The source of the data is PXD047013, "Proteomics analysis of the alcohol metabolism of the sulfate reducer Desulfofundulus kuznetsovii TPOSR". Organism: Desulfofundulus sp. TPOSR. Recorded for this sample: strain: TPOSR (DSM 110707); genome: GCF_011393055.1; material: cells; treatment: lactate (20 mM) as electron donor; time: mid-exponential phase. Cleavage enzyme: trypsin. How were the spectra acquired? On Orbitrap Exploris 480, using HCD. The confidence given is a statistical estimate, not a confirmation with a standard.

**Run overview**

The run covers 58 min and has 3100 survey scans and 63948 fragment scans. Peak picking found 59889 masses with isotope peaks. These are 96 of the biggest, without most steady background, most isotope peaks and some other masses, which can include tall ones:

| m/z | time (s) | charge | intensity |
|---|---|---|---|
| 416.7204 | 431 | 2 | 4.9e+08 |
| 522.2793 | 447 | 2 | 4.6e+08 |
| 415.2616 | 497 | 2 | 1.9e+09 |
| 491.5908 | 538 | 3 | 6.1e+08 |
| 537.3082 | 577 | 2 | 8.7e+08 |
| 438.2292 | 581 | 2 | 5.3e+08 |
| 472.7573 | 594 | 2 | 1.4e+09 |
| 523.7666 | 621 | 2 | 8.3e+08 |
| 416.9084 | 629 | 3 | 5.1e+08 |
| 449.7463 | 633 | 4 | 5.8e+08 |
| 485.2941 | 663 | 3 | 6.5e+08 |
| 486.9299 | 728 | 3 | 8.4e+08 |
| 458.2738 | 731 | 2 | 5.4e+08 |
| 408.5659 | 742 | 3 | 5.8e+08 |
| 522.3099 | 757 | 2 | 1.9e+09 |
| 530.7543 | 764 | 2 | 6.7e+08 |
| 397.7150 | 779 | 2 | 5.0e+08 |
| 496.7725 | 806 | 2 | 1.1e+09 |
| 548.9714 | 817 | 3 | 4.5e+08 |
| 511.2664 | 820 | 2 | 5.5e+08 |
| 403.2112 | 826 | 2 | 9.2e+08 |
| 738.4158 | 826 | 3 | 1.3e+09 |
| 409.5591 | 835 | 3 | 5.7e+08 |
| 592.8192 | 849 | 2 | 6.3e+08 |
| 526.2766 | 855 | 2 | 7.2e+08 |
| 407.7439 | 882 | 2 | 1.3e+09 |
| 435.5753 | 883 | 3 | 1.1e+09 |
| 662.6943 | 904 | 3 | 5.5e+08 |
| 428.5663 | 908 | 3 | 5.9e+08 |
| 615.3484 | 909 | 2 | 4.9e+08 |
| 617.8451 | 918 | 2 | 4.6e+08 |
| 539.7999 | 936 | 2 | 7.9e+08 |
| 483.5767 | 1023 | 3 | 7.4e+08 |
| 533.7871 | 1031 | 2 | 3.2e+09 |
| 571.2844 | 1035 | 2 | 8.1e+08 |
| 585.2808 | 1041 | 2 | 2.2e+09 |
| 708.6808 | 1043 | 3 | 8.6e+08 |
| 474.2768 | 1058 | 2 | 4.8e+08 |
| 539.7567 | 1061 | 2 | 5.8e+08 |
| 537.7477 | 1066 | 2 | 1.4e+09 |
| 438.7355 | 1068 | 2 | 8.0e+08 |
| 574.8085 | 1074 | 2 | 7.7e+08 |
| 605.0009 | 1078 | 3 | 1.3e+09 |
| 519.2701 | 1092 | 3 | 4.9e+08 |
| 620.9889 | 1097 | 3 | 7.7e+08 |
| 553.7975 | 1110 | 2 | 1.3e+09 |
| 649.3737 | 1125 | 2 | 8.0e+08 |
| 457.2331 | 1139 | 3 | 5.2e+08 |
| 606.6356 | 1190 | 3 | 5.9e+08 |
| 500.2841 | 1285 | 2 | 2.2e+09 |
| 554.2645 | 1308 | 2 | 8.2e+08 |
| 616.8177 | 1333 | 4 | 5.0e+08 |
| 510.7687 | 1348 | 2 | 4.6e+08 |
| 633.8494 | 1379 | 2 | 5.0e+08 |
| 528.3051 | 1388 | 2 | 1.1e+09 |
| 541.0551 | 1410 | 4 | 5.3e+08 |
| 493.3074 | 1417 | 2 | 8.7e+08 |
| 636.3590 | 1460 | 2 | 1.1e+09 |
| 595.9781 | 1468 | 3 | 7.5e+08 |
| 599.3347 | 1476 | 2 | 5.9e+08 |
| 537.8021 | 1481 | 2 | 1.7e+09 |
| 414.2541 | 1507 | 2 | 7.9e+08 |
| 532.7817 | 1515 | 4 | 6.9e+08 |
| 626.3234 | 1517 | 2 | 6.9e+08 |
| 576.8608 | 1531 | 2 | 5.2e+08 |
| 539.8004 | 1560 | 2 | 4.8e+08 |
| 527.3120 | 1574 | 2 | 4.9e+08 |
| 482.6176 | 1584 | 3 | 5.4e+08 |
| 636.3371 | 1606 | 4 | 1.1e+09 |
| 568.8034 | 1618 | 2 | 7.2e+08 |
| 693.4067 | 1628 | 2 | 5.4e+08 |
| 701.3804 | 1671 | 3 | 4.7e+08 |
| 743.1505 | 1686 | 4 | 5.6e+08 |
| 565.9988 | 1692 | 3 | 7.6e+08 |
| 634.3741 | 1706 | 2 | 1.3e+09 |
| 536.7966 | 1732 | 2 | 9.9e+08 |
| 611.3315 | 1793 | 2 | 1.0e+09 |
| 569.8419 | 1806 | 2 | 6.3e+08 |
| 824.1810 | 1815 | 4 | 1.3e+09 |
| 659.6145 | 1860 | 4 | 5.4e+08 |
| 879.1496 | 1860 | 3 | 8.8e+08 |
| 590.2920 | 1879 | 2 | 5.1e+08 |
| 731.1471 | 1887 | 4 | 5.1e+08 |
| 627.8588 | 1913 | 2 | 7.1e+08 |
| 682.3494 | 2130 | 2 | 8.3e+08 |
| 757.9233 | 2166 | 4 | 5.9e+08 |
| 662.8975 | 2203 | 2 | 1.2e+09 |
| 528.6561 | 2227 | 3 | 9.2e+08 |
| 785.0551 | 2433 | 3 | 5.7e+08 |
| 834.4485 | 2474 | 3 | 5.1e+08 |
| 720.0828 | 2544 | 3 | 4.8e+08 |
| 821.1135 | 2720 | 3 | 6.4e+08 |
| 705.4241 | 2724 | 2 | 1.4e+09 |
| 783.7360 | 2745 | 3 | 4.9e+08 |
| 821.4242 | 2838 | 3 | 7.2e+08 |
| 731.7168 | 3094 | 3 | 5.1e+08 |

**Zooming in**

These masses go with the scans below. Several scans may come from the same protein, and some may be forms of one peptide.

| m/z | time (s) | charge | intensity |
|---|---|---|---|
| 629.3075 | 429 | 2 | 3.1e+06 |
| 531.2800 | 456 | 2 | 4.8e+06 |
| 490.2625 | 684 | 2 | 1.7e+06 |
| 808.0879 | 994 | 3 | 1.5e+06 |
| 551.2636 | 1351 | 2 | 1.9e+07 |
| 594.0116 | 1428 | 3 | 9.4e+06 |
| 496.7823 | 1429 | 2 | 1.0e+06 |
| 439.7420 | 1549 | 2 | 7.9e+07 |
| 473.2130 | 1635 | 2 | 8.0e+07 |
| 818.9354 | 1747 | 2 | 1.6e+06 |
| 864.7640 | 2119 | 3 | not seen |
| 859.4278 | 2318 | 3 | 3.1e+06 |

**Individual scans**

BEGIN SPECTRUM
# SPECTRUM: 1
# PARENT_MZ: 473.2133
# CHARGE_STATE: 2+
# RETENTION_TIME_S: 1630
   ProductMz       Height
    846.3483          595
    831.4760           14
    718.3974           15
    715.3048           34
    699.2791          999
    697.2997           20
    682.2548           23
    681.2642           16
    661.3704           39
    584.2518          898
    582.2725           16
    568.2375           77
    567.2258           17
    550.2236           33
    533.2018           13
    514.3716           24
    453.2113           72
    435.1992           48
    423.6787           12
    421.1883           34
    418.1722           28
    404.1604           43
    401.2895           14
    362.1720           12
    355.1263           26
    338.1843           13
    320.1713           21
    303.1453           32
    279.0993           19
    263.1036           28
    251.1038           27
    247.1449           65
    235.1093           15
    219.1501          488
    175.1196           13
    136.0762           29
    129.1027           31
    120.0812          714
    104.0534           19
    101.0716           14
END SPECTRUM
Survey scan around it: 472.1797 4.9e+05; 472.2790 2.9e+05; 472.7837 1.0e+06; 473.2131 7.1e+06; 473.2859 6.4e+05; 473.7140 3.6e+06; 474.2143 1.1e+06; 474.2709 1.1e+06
Fragment matches:
| m/z | ion |
|---|---|
| 104.0534 | immonium M |
| 120.0812 | immonium F |
| 136.0762 | immonium Y |
| 219.1501 | a2 |
| 235.1093 | internal FD-28 |
| 247.1449 | b2 |
| 251.1038 | internal DY-28 |
| 263.1036 | internal FD |
| 279.0993 | internal DY |
| 320.1713 | internal YR |
| 362.1720 | b3 |
| 404.1604 | y3-17 |
| 421.1883 | y3 |
| 423.6787 | y6^2+ |
| 435.1992 | internal DYR |
| 550.2236 | internal DYRD |
| 567.2258 | y4-17 |
| 582.2725 | internal FDYR |
| 584.2518 | y4 |
| 681.2642 | y5-18 |
| 682.2548 | y5-17 |
| 699.2791 | y5 |
| 846.3483 | y6 |
Candidate peptides:
- VFDYRDM	high

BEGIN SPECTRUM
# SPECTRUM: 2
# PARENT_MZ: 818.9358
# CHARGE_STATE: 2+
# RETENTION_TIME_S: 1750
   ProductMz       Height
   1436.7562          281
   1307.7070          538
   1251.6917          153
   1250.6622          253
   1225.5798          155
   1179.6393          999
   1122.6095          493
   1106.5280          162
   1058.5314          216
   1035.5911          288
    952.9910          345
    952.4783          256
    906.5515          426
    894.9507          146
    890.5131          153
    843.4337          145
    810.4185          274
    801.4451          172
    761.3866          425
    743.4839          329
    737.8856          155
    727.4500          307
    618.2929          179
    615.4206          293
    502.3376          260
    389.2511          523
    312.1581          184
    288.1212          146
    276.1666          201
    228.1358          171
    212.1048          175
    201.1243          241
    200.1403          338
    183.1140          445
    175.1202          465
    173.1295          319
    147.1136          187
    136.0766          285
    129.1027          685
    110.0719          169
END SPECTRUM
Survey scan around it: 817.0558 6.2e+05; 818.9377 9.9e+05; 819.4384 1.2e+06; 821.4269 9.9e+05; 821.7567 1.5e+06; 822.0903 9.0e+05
Fragment matches:
| m/z | ion |
|---|---|
| 136.0766 | immonium Y |
| 173.1295 | a2 |
| 175.1202 | y1 |
| 183.1140 | b2-18 |
| 201.1243 | b2 |
| 276.1666 | y2 |
| 288.1212 | internal TEG |
| 312.1581 | b3-18 |
| 389.2511 | y3 |
| 502.3376 | y4 |
| 615.4206 | y5 |
| 743.4839 | y6 |
| 810.4185 | precursor-17^2+ |
| 906.5515 | y7 |
| 1035.5911 | y8 |
| 1122.6095 | y9 |
| 1179.6393 | y10 |
| 1250.6622 | y11 |
| 1307.7070 | y12 |
| 1436.7562 | y13 |
Candidate peptides:
- VTEGAGSEYQIILTR	high

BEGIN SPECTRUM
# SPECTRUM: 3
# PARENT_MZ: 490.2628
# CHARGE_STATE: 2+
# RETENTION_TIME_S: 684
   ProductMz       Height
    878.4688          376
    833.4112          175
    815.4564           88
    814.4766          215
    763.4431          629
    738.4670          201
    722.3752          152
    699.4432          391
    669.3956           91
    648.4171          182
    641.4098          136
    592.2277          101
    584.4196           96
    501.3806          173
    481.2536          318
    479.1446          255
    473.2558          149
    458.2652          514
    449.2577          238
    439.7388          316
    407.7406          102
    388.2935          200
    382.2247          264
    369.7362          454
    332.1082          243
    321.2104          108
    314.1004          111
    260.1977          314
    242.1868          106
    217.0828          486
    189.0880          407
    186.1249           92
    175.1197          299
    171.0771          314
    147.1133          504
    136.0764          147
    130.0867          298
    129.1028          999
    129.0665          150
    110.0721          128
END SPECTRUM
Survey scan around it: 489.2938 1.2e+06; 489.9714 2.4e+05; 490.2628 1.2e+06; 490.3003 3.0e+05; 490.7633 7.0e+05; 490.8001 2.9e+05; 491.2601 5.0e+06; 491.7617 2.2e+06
Fragment matches:
| m/z | ion |
|---|---|
| 129.1028 | y1-18 |
| 130.0867 | y1-17 |
| 147.1133 | y1 |
| 189.0880 | a2 |
| 217.0828 | b2 |
| 242.1868 | y2-18 |
| 260.1977 | y2 |
| 314.1004 | b3-18 |
| 332.1082 | b3 |
| 382.2247 | y6^2+ |
| 388.2935 | y3 |
| 407.7406 | y7-64^2+ |
| 439.7388 | y7^2+ |
| 458.2652 | precursor-64^2+ |
| 479.1446 | b4 |
| 481.2536 | precursor-18^2+ |
| 501.3806 | y4 |
| 584.4196 | y5-64 |
| 592.2277 | b5 |
| 648.4171 | y5 |
| 699.4432 | y6-64 |
| 763.4431 | y6 |
| 833.4112 | b7 |
| 878.4688 | y7 |
Candidate peptides:
- TDDM(ox)IKIK	high

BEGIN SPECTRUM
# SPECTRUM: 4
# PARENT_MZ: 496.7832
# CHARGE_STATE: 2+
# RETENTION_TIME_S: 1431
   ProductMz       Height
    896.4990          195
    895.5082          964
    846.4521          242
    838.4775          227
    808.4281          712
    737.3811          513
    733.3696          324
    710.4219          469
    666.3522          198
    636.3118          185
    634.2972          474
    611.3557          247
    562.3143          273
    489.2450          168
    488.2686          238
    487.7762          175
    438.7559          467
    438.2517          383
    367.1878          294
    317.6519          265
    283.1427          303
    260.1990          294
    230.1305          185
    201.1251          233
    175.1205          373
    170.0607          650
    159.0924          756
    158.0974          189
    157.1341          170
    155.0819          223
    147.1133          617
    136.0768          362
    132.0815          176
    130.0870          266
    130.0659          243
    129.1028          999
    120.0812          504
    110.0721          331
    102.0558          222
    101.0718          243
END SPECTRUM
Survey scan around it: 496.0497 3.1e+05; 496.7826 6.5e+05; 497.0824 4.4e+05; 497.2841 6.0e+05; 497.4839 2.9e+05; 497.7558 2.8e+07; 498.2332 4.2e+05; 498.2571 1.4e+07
Fragment matches:
| m/z | ion |
|---|---|
| 101.0718 | immonium Q |
| 110.0721 | immonium H |
| 129.1028 | y1-18 |
| 130.0870 | y1-17 |
| 147.1133 | y1 |
| 155.0819 | b2 |
| 260.1990 | y2 |
| 283.1427 | b3 |
| 317.6519 | b6^2+ |
| 367.1878 | b7^2+ |
| 487.7762 | precursor-18^2+ |
| 488.2686 | precursor-17^2+ |
| 611.3557 | y5 |
| 634.2972 | b6 |
| 710.4219 | y6 |
| 733.3696 | b7 |
| 838.4775 | y7 |
| 846.4521 | b8 |
| 895.5082 | y8 |
Candidate peptides:
- PGQVDHVLK	high

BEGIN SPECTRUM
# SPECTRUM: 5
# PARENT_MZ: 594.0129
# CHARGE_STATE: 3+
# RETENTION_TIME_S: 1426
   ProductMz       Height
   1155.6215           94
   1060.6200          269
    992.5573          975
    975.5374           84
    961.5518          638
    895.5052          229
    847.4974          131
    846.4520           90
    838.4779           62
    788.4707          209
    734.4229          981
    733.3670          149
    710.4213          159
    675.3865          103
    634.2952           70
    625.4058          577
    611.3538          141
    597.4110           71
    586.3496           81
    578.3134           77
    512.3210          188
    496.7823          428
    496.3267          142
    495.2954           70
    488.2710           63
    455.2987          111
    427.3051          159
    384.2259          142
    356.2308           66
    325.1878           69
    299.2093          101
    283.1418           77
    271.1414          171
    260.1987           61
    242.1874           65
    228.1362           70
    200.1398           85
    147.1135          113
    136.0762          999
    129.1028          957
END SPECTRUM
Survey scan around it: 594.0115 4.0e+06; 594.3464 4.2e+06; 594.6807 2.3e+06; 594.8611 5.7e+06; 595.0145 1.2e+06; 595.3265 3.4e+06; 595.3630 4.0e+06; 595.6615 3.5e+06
Compared with scan 4, this peptide measures about 787.47 Da heavier. The two peak together, so the shorter may have broken off the longer in the ion source. The peaks in common include that scan's y1, y2, y5, y6, y7 and y8.
Fragment matches:
| m/z | ion |
|---|---|
| 129.1028 | y1-18 |
| 136.0762 | immonium Y |
| 147.1135 | y1 |
| 200.1398 | internal NI-28 |
| 228.1362 | internal NI |
| 242.1874 | b2 |
| 260.1987 | y2 |
| 271.1414 | internal GVN |
| 283.1418 | internal PGQ |
| 299.2093 | b3 |
| 384.2259 | internal GVNI |
| 488.2710 | y9-17^2+ |
| 495.2954 | b5-17 |
| 496.3267 | y4 |
| 496.7823 | y9^2+ |
| 512.3210 | b5 |
| 578.3134 | y10^2+ |
| 597.4110 | a6 |
| 611.3538 | y5 |
| 625.4058 | b6 |
| 634.2952 | internal PGQVDH |
| 710.4213 | y6 |
| 788.4707 | b7 |
| 838.4779 | y7 |
| 895.5052 | y8 |
| 975.5374 | y9-17 |
| 992.5573 | y9 |
| 1155.6215 | y10 |
Candidate peptides:
- IKGVNIYPGQVDHVLK	high
Probably co-isolated: KVNIPSYLVR (2+, m/z 594.86): b4 455.2987, y6 734.4229, y8 961.5518, y9 1060.6200

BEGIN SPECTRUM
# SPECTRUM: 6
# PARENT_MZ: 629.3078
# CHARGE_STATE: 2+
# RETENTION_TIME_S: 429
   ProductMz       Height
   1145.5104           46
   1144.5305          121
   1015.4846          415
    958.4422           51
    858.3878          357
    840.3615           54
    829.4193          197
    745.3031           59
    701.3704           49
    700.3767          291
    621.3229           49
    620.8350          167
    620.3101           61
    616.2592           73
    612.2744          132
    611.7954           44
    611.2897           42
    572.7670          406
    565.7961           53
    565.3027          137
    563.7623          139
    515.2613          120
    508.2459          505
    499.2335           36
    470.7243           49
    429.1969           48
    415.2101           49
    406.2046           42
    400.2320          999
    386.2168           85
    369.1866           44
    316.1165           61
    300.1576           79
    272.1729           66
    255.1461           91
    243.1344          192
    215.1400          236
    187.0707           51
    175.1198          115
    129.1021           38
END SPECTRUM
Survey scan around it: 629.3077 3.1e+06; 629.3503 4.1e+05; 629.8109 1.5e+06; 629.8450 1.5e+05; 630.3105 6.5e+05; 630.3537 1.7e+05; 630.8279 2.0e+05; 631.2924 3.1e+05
Fragment matches:
| m/z | ion |
|---|---|
| 175.1198 | y1 |
| 187.0707 | internal EG |
| 215.1400 | a2 |
| 243.1344 | b2 |
| 300.1576 | b3 |
| 316.1165 | internal EGE |
| 400.2320 | y3 |
| 406.2046 | y7-18^2+ |
| 415.2101 | y7^2+ |
| 429.1969 | b4 |
| 508.2459 | y9^2+ |
| 515.2613 | y4 |
| 563.7623 | y10-18^2+ |
| 572.7670 | y10^2+ |
| 620.3101 | precursor-18^2+ |
| 700.3767 | y6 |
| 829.4193 | y7 |
| 858.3878 | b8 |
| 1015.4846 | y9 |
| 1144.5305 | y10 |
Candidate peptides:
- IEGEEGKDPQR	high

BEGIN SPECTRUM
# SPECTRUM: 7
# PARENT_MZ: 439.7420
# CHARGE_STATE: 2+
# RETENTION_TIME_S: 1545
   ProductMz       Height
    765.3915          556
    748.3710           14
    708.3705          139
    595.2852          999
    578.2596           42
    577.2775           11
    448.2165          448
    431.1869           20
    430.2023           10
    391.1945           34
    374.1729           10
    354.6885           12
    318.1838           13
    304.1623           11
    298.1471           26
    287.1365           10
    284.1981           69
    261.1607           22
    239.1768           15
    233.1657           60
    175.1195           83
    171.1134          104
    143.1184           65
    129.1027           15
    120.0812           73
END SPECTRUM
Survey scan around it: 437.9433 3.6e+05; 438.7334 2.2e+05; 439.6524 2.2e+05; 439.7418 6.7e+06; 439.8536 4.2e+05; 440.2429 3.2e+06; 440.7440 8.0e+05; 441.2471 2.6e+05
Fragment matches:
| m/z | ion |
|---|---|
| 120.0812 | immonium F |
| 143.1184 | a2 |
| 171.1134 | b2 |
| 175.1195 | y1 |
| 233.1657 | internal IF-28 |
| 261.1607 | internal IF |
| 284.1981 | b3 |
| 287.1365 | y2-17 |
| 298.1471 | y5^2+ |
| 304.1623 | y2 |
| 318.1838 | internal GIF |
| 354.6885 | y6^2+ |
| 391.1945 | y3 |
| 430.2023 | y4-18 |
| 431.1869 | y4-17 |
| 448.2165 | y4 |
| 577.2775 | y5-18 |
| 578.2596 | y5-17 |
| 595.2852 | y5 |
| 708.3705 | y6 |
| 748.3710 | y7-17 |
| 765.3915 | y7 |
Candidate peptides:
- LGIFGSER	high

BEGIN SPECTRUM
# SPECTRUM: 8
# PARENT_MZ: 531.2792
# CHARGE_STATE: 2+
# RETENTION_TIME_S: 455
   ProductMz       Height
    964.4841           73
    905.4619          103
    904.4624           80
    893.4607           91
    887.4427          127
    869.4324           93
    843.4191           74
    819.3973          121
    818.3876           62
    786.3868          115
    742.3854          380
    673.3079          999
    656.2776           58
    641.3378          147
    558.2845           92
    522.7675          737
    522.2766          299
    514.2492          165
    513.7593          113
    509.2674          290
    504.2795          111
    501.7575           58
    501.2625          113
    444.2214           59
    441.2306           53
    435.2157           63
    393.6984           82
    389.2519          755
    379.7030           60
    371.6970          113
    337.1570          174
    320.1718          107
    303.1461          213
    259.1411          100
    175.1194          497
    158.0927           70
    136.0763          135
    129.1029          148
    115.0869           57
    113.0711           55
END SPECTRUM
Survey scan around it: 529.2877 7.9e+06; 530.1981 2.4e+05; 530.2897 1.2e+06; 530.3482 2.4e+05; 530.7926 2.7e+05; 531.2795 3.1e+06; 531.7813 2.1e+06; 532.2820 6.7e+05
Fragment matches:
| m/z | ion |
|---|---|
| 136.0763 | immonium Y |
| 158.0927 | y1-17 |
| 175.1194 | y1 |
| 259.1411 | y2-17 |
| 303.1461 | b2-17 |
| 320.1718 | b2 |
| 337.1570 | b5^2+ |
| 371.6970 | y6^2+ |
| 389.2519 | y3 |
| 393.6984 | b6^2+ |
| 435.2157 | b7-18^2+ |
| 441.2306 | y7-17^2+ |
| 444.2214 | b7^2+ |
| 504.2795 | y4 |
| 522.2766 | precursor-18^2+ |
| 522.7675 | precursor-17^2+ |
| 558.2845 | b4 |
| 641.3378 | y5 |
| 656.2776 | b5-17 |
| 673.3079 | b5 |
| 742.3854 | y6 |
| 786.3868 | b6 |
| 869.4324 | b7-18 |
| 887.4427 | b7 |
Candidate peptides:
- YRTHDITR	high

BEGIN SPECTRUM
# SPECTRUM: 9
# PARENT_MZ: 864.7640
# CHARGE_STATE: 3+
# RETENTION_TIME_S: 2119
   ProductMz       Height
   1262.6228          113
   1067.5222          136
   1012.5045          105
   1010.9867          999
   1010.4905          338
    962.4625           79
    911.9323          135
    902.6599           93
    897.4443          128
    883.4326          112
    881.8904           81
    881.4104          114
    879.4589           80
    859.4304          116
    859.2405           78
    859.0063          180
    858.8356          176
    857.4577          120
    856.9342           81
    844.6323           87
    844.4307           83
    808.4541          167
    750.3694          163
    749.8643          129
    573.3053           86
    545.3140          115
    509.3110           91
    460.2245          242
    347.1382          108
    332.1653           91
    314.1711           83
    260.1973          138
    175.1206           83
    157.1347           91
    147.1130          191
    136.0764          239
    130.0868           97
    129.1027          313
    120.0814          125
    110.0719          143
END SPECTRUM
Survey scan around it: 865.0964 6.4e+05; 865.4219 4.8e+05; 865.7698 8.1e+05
Fragment matches:
| m/z | ion |
|---|---|
| 129.1027 | y1-18 |
| 130.0868 | y1-17 |
| 147.1130 | y1 |
| 260.1973 | y2 |
| 460.2245 | b5 |
| 509.3110 | b6-64 |
| 545.3140 | a6 |
| 573.3053 | b6 |
| 1010.4905 | y8 |
Candidate peptides:
- LGAM(ox)AIPTGPGNTEKQMEMMIDLK	low

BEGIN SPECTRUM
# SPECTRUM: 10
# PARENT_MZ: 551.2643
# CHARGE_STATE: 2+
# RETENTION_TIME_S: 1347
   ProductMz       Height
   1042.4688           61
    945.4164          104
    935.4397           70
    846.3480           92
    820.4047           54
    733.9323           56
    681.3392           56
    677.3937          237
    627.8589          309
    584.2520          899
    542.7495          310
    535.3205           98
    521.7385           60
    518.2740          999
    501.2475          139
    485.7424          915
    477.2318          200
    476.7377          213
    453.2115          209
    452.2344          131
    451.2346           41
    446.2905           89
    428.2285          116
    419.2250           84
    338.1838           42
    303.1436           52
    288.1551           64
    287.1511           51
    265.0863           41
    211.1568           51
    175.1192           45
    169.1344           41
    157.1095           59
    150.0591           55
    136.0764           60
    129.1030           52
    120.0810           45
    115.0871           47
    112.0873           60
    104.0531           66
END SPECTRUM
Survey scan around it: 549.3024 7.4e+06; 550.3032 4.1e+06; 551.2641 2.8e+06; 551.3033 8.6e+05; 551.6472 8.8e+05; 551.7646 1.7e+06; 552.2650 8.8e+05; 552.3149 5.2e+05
Relative to scan 1, this peptide measures about 156.10 Da heavier. Shared peaks include scan 1's y4 and y6. Shifted by that mass: scan 1's b3 to 518.2740 (b4 here).
Fragment matches:
| m/z | ion |
|---|---|
| 104.0531 | immonium M |
| 112.0873 | immonium R-17 |
| 120.0810 | immonium F |
| 136.0764 | immonium Y |
| 150.0591 | y1 |
| 265.0863 | y2 |
| 419.2250 | b6^2+ |
| 476.7377 | b7^2+ |
| 501.2475 | b4-17 |
| 518.2740 | b4 |
| 542.7495 | precursor-17^2+ |
| 584.2520 | y4 |
| 681.3392 | b5 |
| 846.3480 | y6 |
| 935.4397 | b7-17 |
| 945.4164 | y7 |
Candidate peptides:
- RVFDYRDM	high

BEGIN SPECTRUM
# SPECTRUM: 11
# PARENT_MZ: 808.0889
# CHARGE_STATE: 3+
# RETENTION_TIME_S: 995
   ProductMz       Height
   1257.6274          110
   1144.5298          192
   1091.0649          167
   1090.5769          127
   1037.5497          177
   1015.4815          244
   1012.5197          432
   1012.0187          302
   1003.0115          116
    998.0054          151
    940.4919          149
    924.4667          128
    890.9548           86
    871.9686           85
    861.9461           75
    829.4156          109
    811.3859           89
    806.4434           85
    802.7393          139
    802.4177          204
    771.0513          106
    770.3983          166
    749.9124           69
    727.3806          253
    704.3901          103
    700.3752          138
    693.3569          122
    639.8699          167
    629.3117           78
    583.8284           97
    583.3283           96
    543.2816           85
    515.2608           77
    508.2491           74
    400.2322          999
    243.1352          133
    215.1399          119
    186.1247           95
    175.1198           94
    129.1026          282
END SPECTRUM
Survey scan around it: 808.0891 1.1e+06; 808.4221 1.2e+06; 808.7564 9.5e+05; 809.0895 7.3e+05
Compared with scan 6, the neutral mass is about 1164.64 Da heavier. Recurring here: that scan's y1, y3, y4, y6, y7, y9, y9^2+ and y10.
Fragment matches:
| m/z | ion |
|---|---|
| 175.1198 | y1 |
| 186.1247 | internal GK |
| 215.1399 | a2 |
| 243.1352 | b2 |
| 400.2322 | y3 |
| 508.2491 | y9^2+ |
| 515.2608 | y4 |
| 543.2816 | b5 |
| 583.3283 | b10^2+ |
| 583.8284 | b10^2+ isotope |
| 629.3117 | y11^2+ |
| 639.8699 | b11^2+ |
| 693.3569 | y12^2+ |
| 700.3752 | y6 |
| 704.3901 | b12^2+ |
| 727.3806 | y19^3+ |
| 770.3983 | y20^3+ |
| 802.4177 | precursor-17^3+ |
| 806.4434 | y14^2+ |
| 811.3859 | b7 |
| 829.4156 | y7 |
| 861.9461 | b15^2+ |
| 871.9686 | y15^2+ |
| 924.4667 | b8 |
| 940.4919 | y16^2+ |
| 998.0054 | y17^2+ |
| 1003.0115 | b18-18^2+ |
| 1012.0187 | b18^2+ |
| 1012.5197 | b18^2+ isotope |
| 1015.4815 | y9 |
| 1037.5497 | b9 |
| 1090.5769 | y19^2+ |
| 1144.5298 | y10 |
| 1257.6274 | y11 |
Candidate peptides:
- IEGKDHMLIKIEGEEGKDPQR	high

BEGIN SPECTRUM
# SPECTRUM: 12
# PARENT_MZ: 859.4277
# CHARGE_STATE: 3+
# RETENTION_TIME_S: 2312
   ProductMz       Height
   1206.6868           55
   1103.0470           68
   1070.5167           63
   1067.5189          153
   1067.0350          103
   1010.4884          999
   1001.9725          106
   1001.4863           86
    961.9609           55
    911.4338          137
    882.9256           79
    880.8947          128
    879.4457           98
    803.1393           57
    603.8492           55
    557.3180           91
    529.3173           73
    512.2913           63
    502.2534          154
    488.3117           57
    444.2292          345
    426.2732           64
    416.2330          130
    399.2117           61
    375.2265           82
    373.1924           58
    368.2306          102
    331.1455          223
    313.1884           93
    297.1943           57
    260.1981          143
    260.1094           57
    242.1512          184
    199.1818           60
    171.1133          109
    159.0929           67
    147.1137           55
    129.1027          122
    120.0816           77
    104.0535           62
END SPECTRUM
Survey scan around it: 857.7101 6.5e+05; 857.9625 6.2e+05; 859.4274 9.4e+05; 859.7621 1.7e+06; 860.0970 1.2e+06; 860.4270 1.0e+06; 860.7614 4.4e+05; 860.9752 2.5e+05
Fragment matches:
| m/z | ion |
|---|---|
| 104.0535 | immonium M |
| 129.1027 | y1-18 |
| 147.1137 | y1 |
| 171.1133 | b2 |
| 242.1512 | b3 |
| 260.1094 | internal QM |
| 260.1981 | y2 |
| 331.1455 | internal GAMA |
| 373.1924 | b4 |
| 375.2265 | y3 |
| 416.2330 | a5 |
| 444.2292 | b5 |
| 488.3117 | y4 |
| 529.3173 | a6 |
| 557.3180 | b6 |
| 879.4457 | y7 |
| 882.9256 | y15^2+ |
| 911.4338 | y16^2+ |
| 961.9609 | y17^2+ |
| 1001.4863 | y18-18^2+ |
| 1001.9725 | y18-17^2+ |
| 1010.4884 | y8 |
| 1067.0350 | y19^2+ |
Candidate peptides:
- LGAMAIPTGPGNTEKQMEMMIDLK	high

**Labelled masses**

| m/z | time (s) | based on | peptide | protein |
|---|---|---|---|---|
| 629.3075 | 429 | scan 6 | IEGEEGKDPQR | Phenylacetate-coenzyme A ligase (A0A1M6APC6) |
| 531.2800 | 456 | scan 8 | YRTHDITR | Phenylacetate-coenzyme A ligase (A0A1M6APC6) |
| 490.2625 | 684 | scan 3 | TDDM(ox)IKIK | Phenylacetate-coenzyme A ligase (A0A1M6APC6) |
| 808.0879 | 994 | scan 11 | IEGKDHMLIKIEGEEGKDPQR | Phenylacetate-coenzyme A ligase (A0A1M6APC6) |
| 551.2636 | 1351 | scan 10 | RVFDYRDM | Phenylacetate-coenzyme A ligase (A0A1M6APC6) |
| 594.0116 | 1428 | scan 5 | IKGVNIYPGQVDHVLK | Phenylacetate-coenzyme A ligase (A0A1M6APC6) |
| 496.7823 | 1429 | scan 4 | PGQVDHVLK | Phenylacetate-coenzyme A ligase (A0A1M6APC6) |
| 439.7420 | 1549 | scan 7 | LGIFGSER | Phenylacetate-coenzyme A ligase (A0A1M6APC6) |
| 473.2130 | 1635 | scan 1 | VFDYRDM | Phenylacetate-coenzyme A ligase (A0A1M6APC6) |
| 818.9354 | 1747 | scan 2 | VTEGAGSEYQIILTR | Phenylacetate-coenzyme A ligase (A0A1M6APC6) |
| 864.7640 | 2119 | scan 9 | LGAM(ox)AIPTGPGNTEKQMEMMIDLK (uncertain) | Phenylacetate-coenzyme A ligase (A0A1M6APC6), if the peptide is right |
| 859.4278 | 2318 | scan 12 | LGAMAIPTGPGNTEKQMEMMIDLK | Phenylacetate-coenzyme A ligase (A0A1M6APC6) |

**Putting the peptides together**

- Scans 1, 2, 3, 4, 5, 6, 7, 8, 10, 11 and 12: 11 peptides of Phenylacetate-coenzyme A ligase (SAMN02745219_00225, A0A1M6APC6, Desulfofundulus thermosubterraneus). These scans cover residues 154-177, 208-215, 299-306, 328-385 and 421-428 of its 428 residues. Scan 9 may belong here too.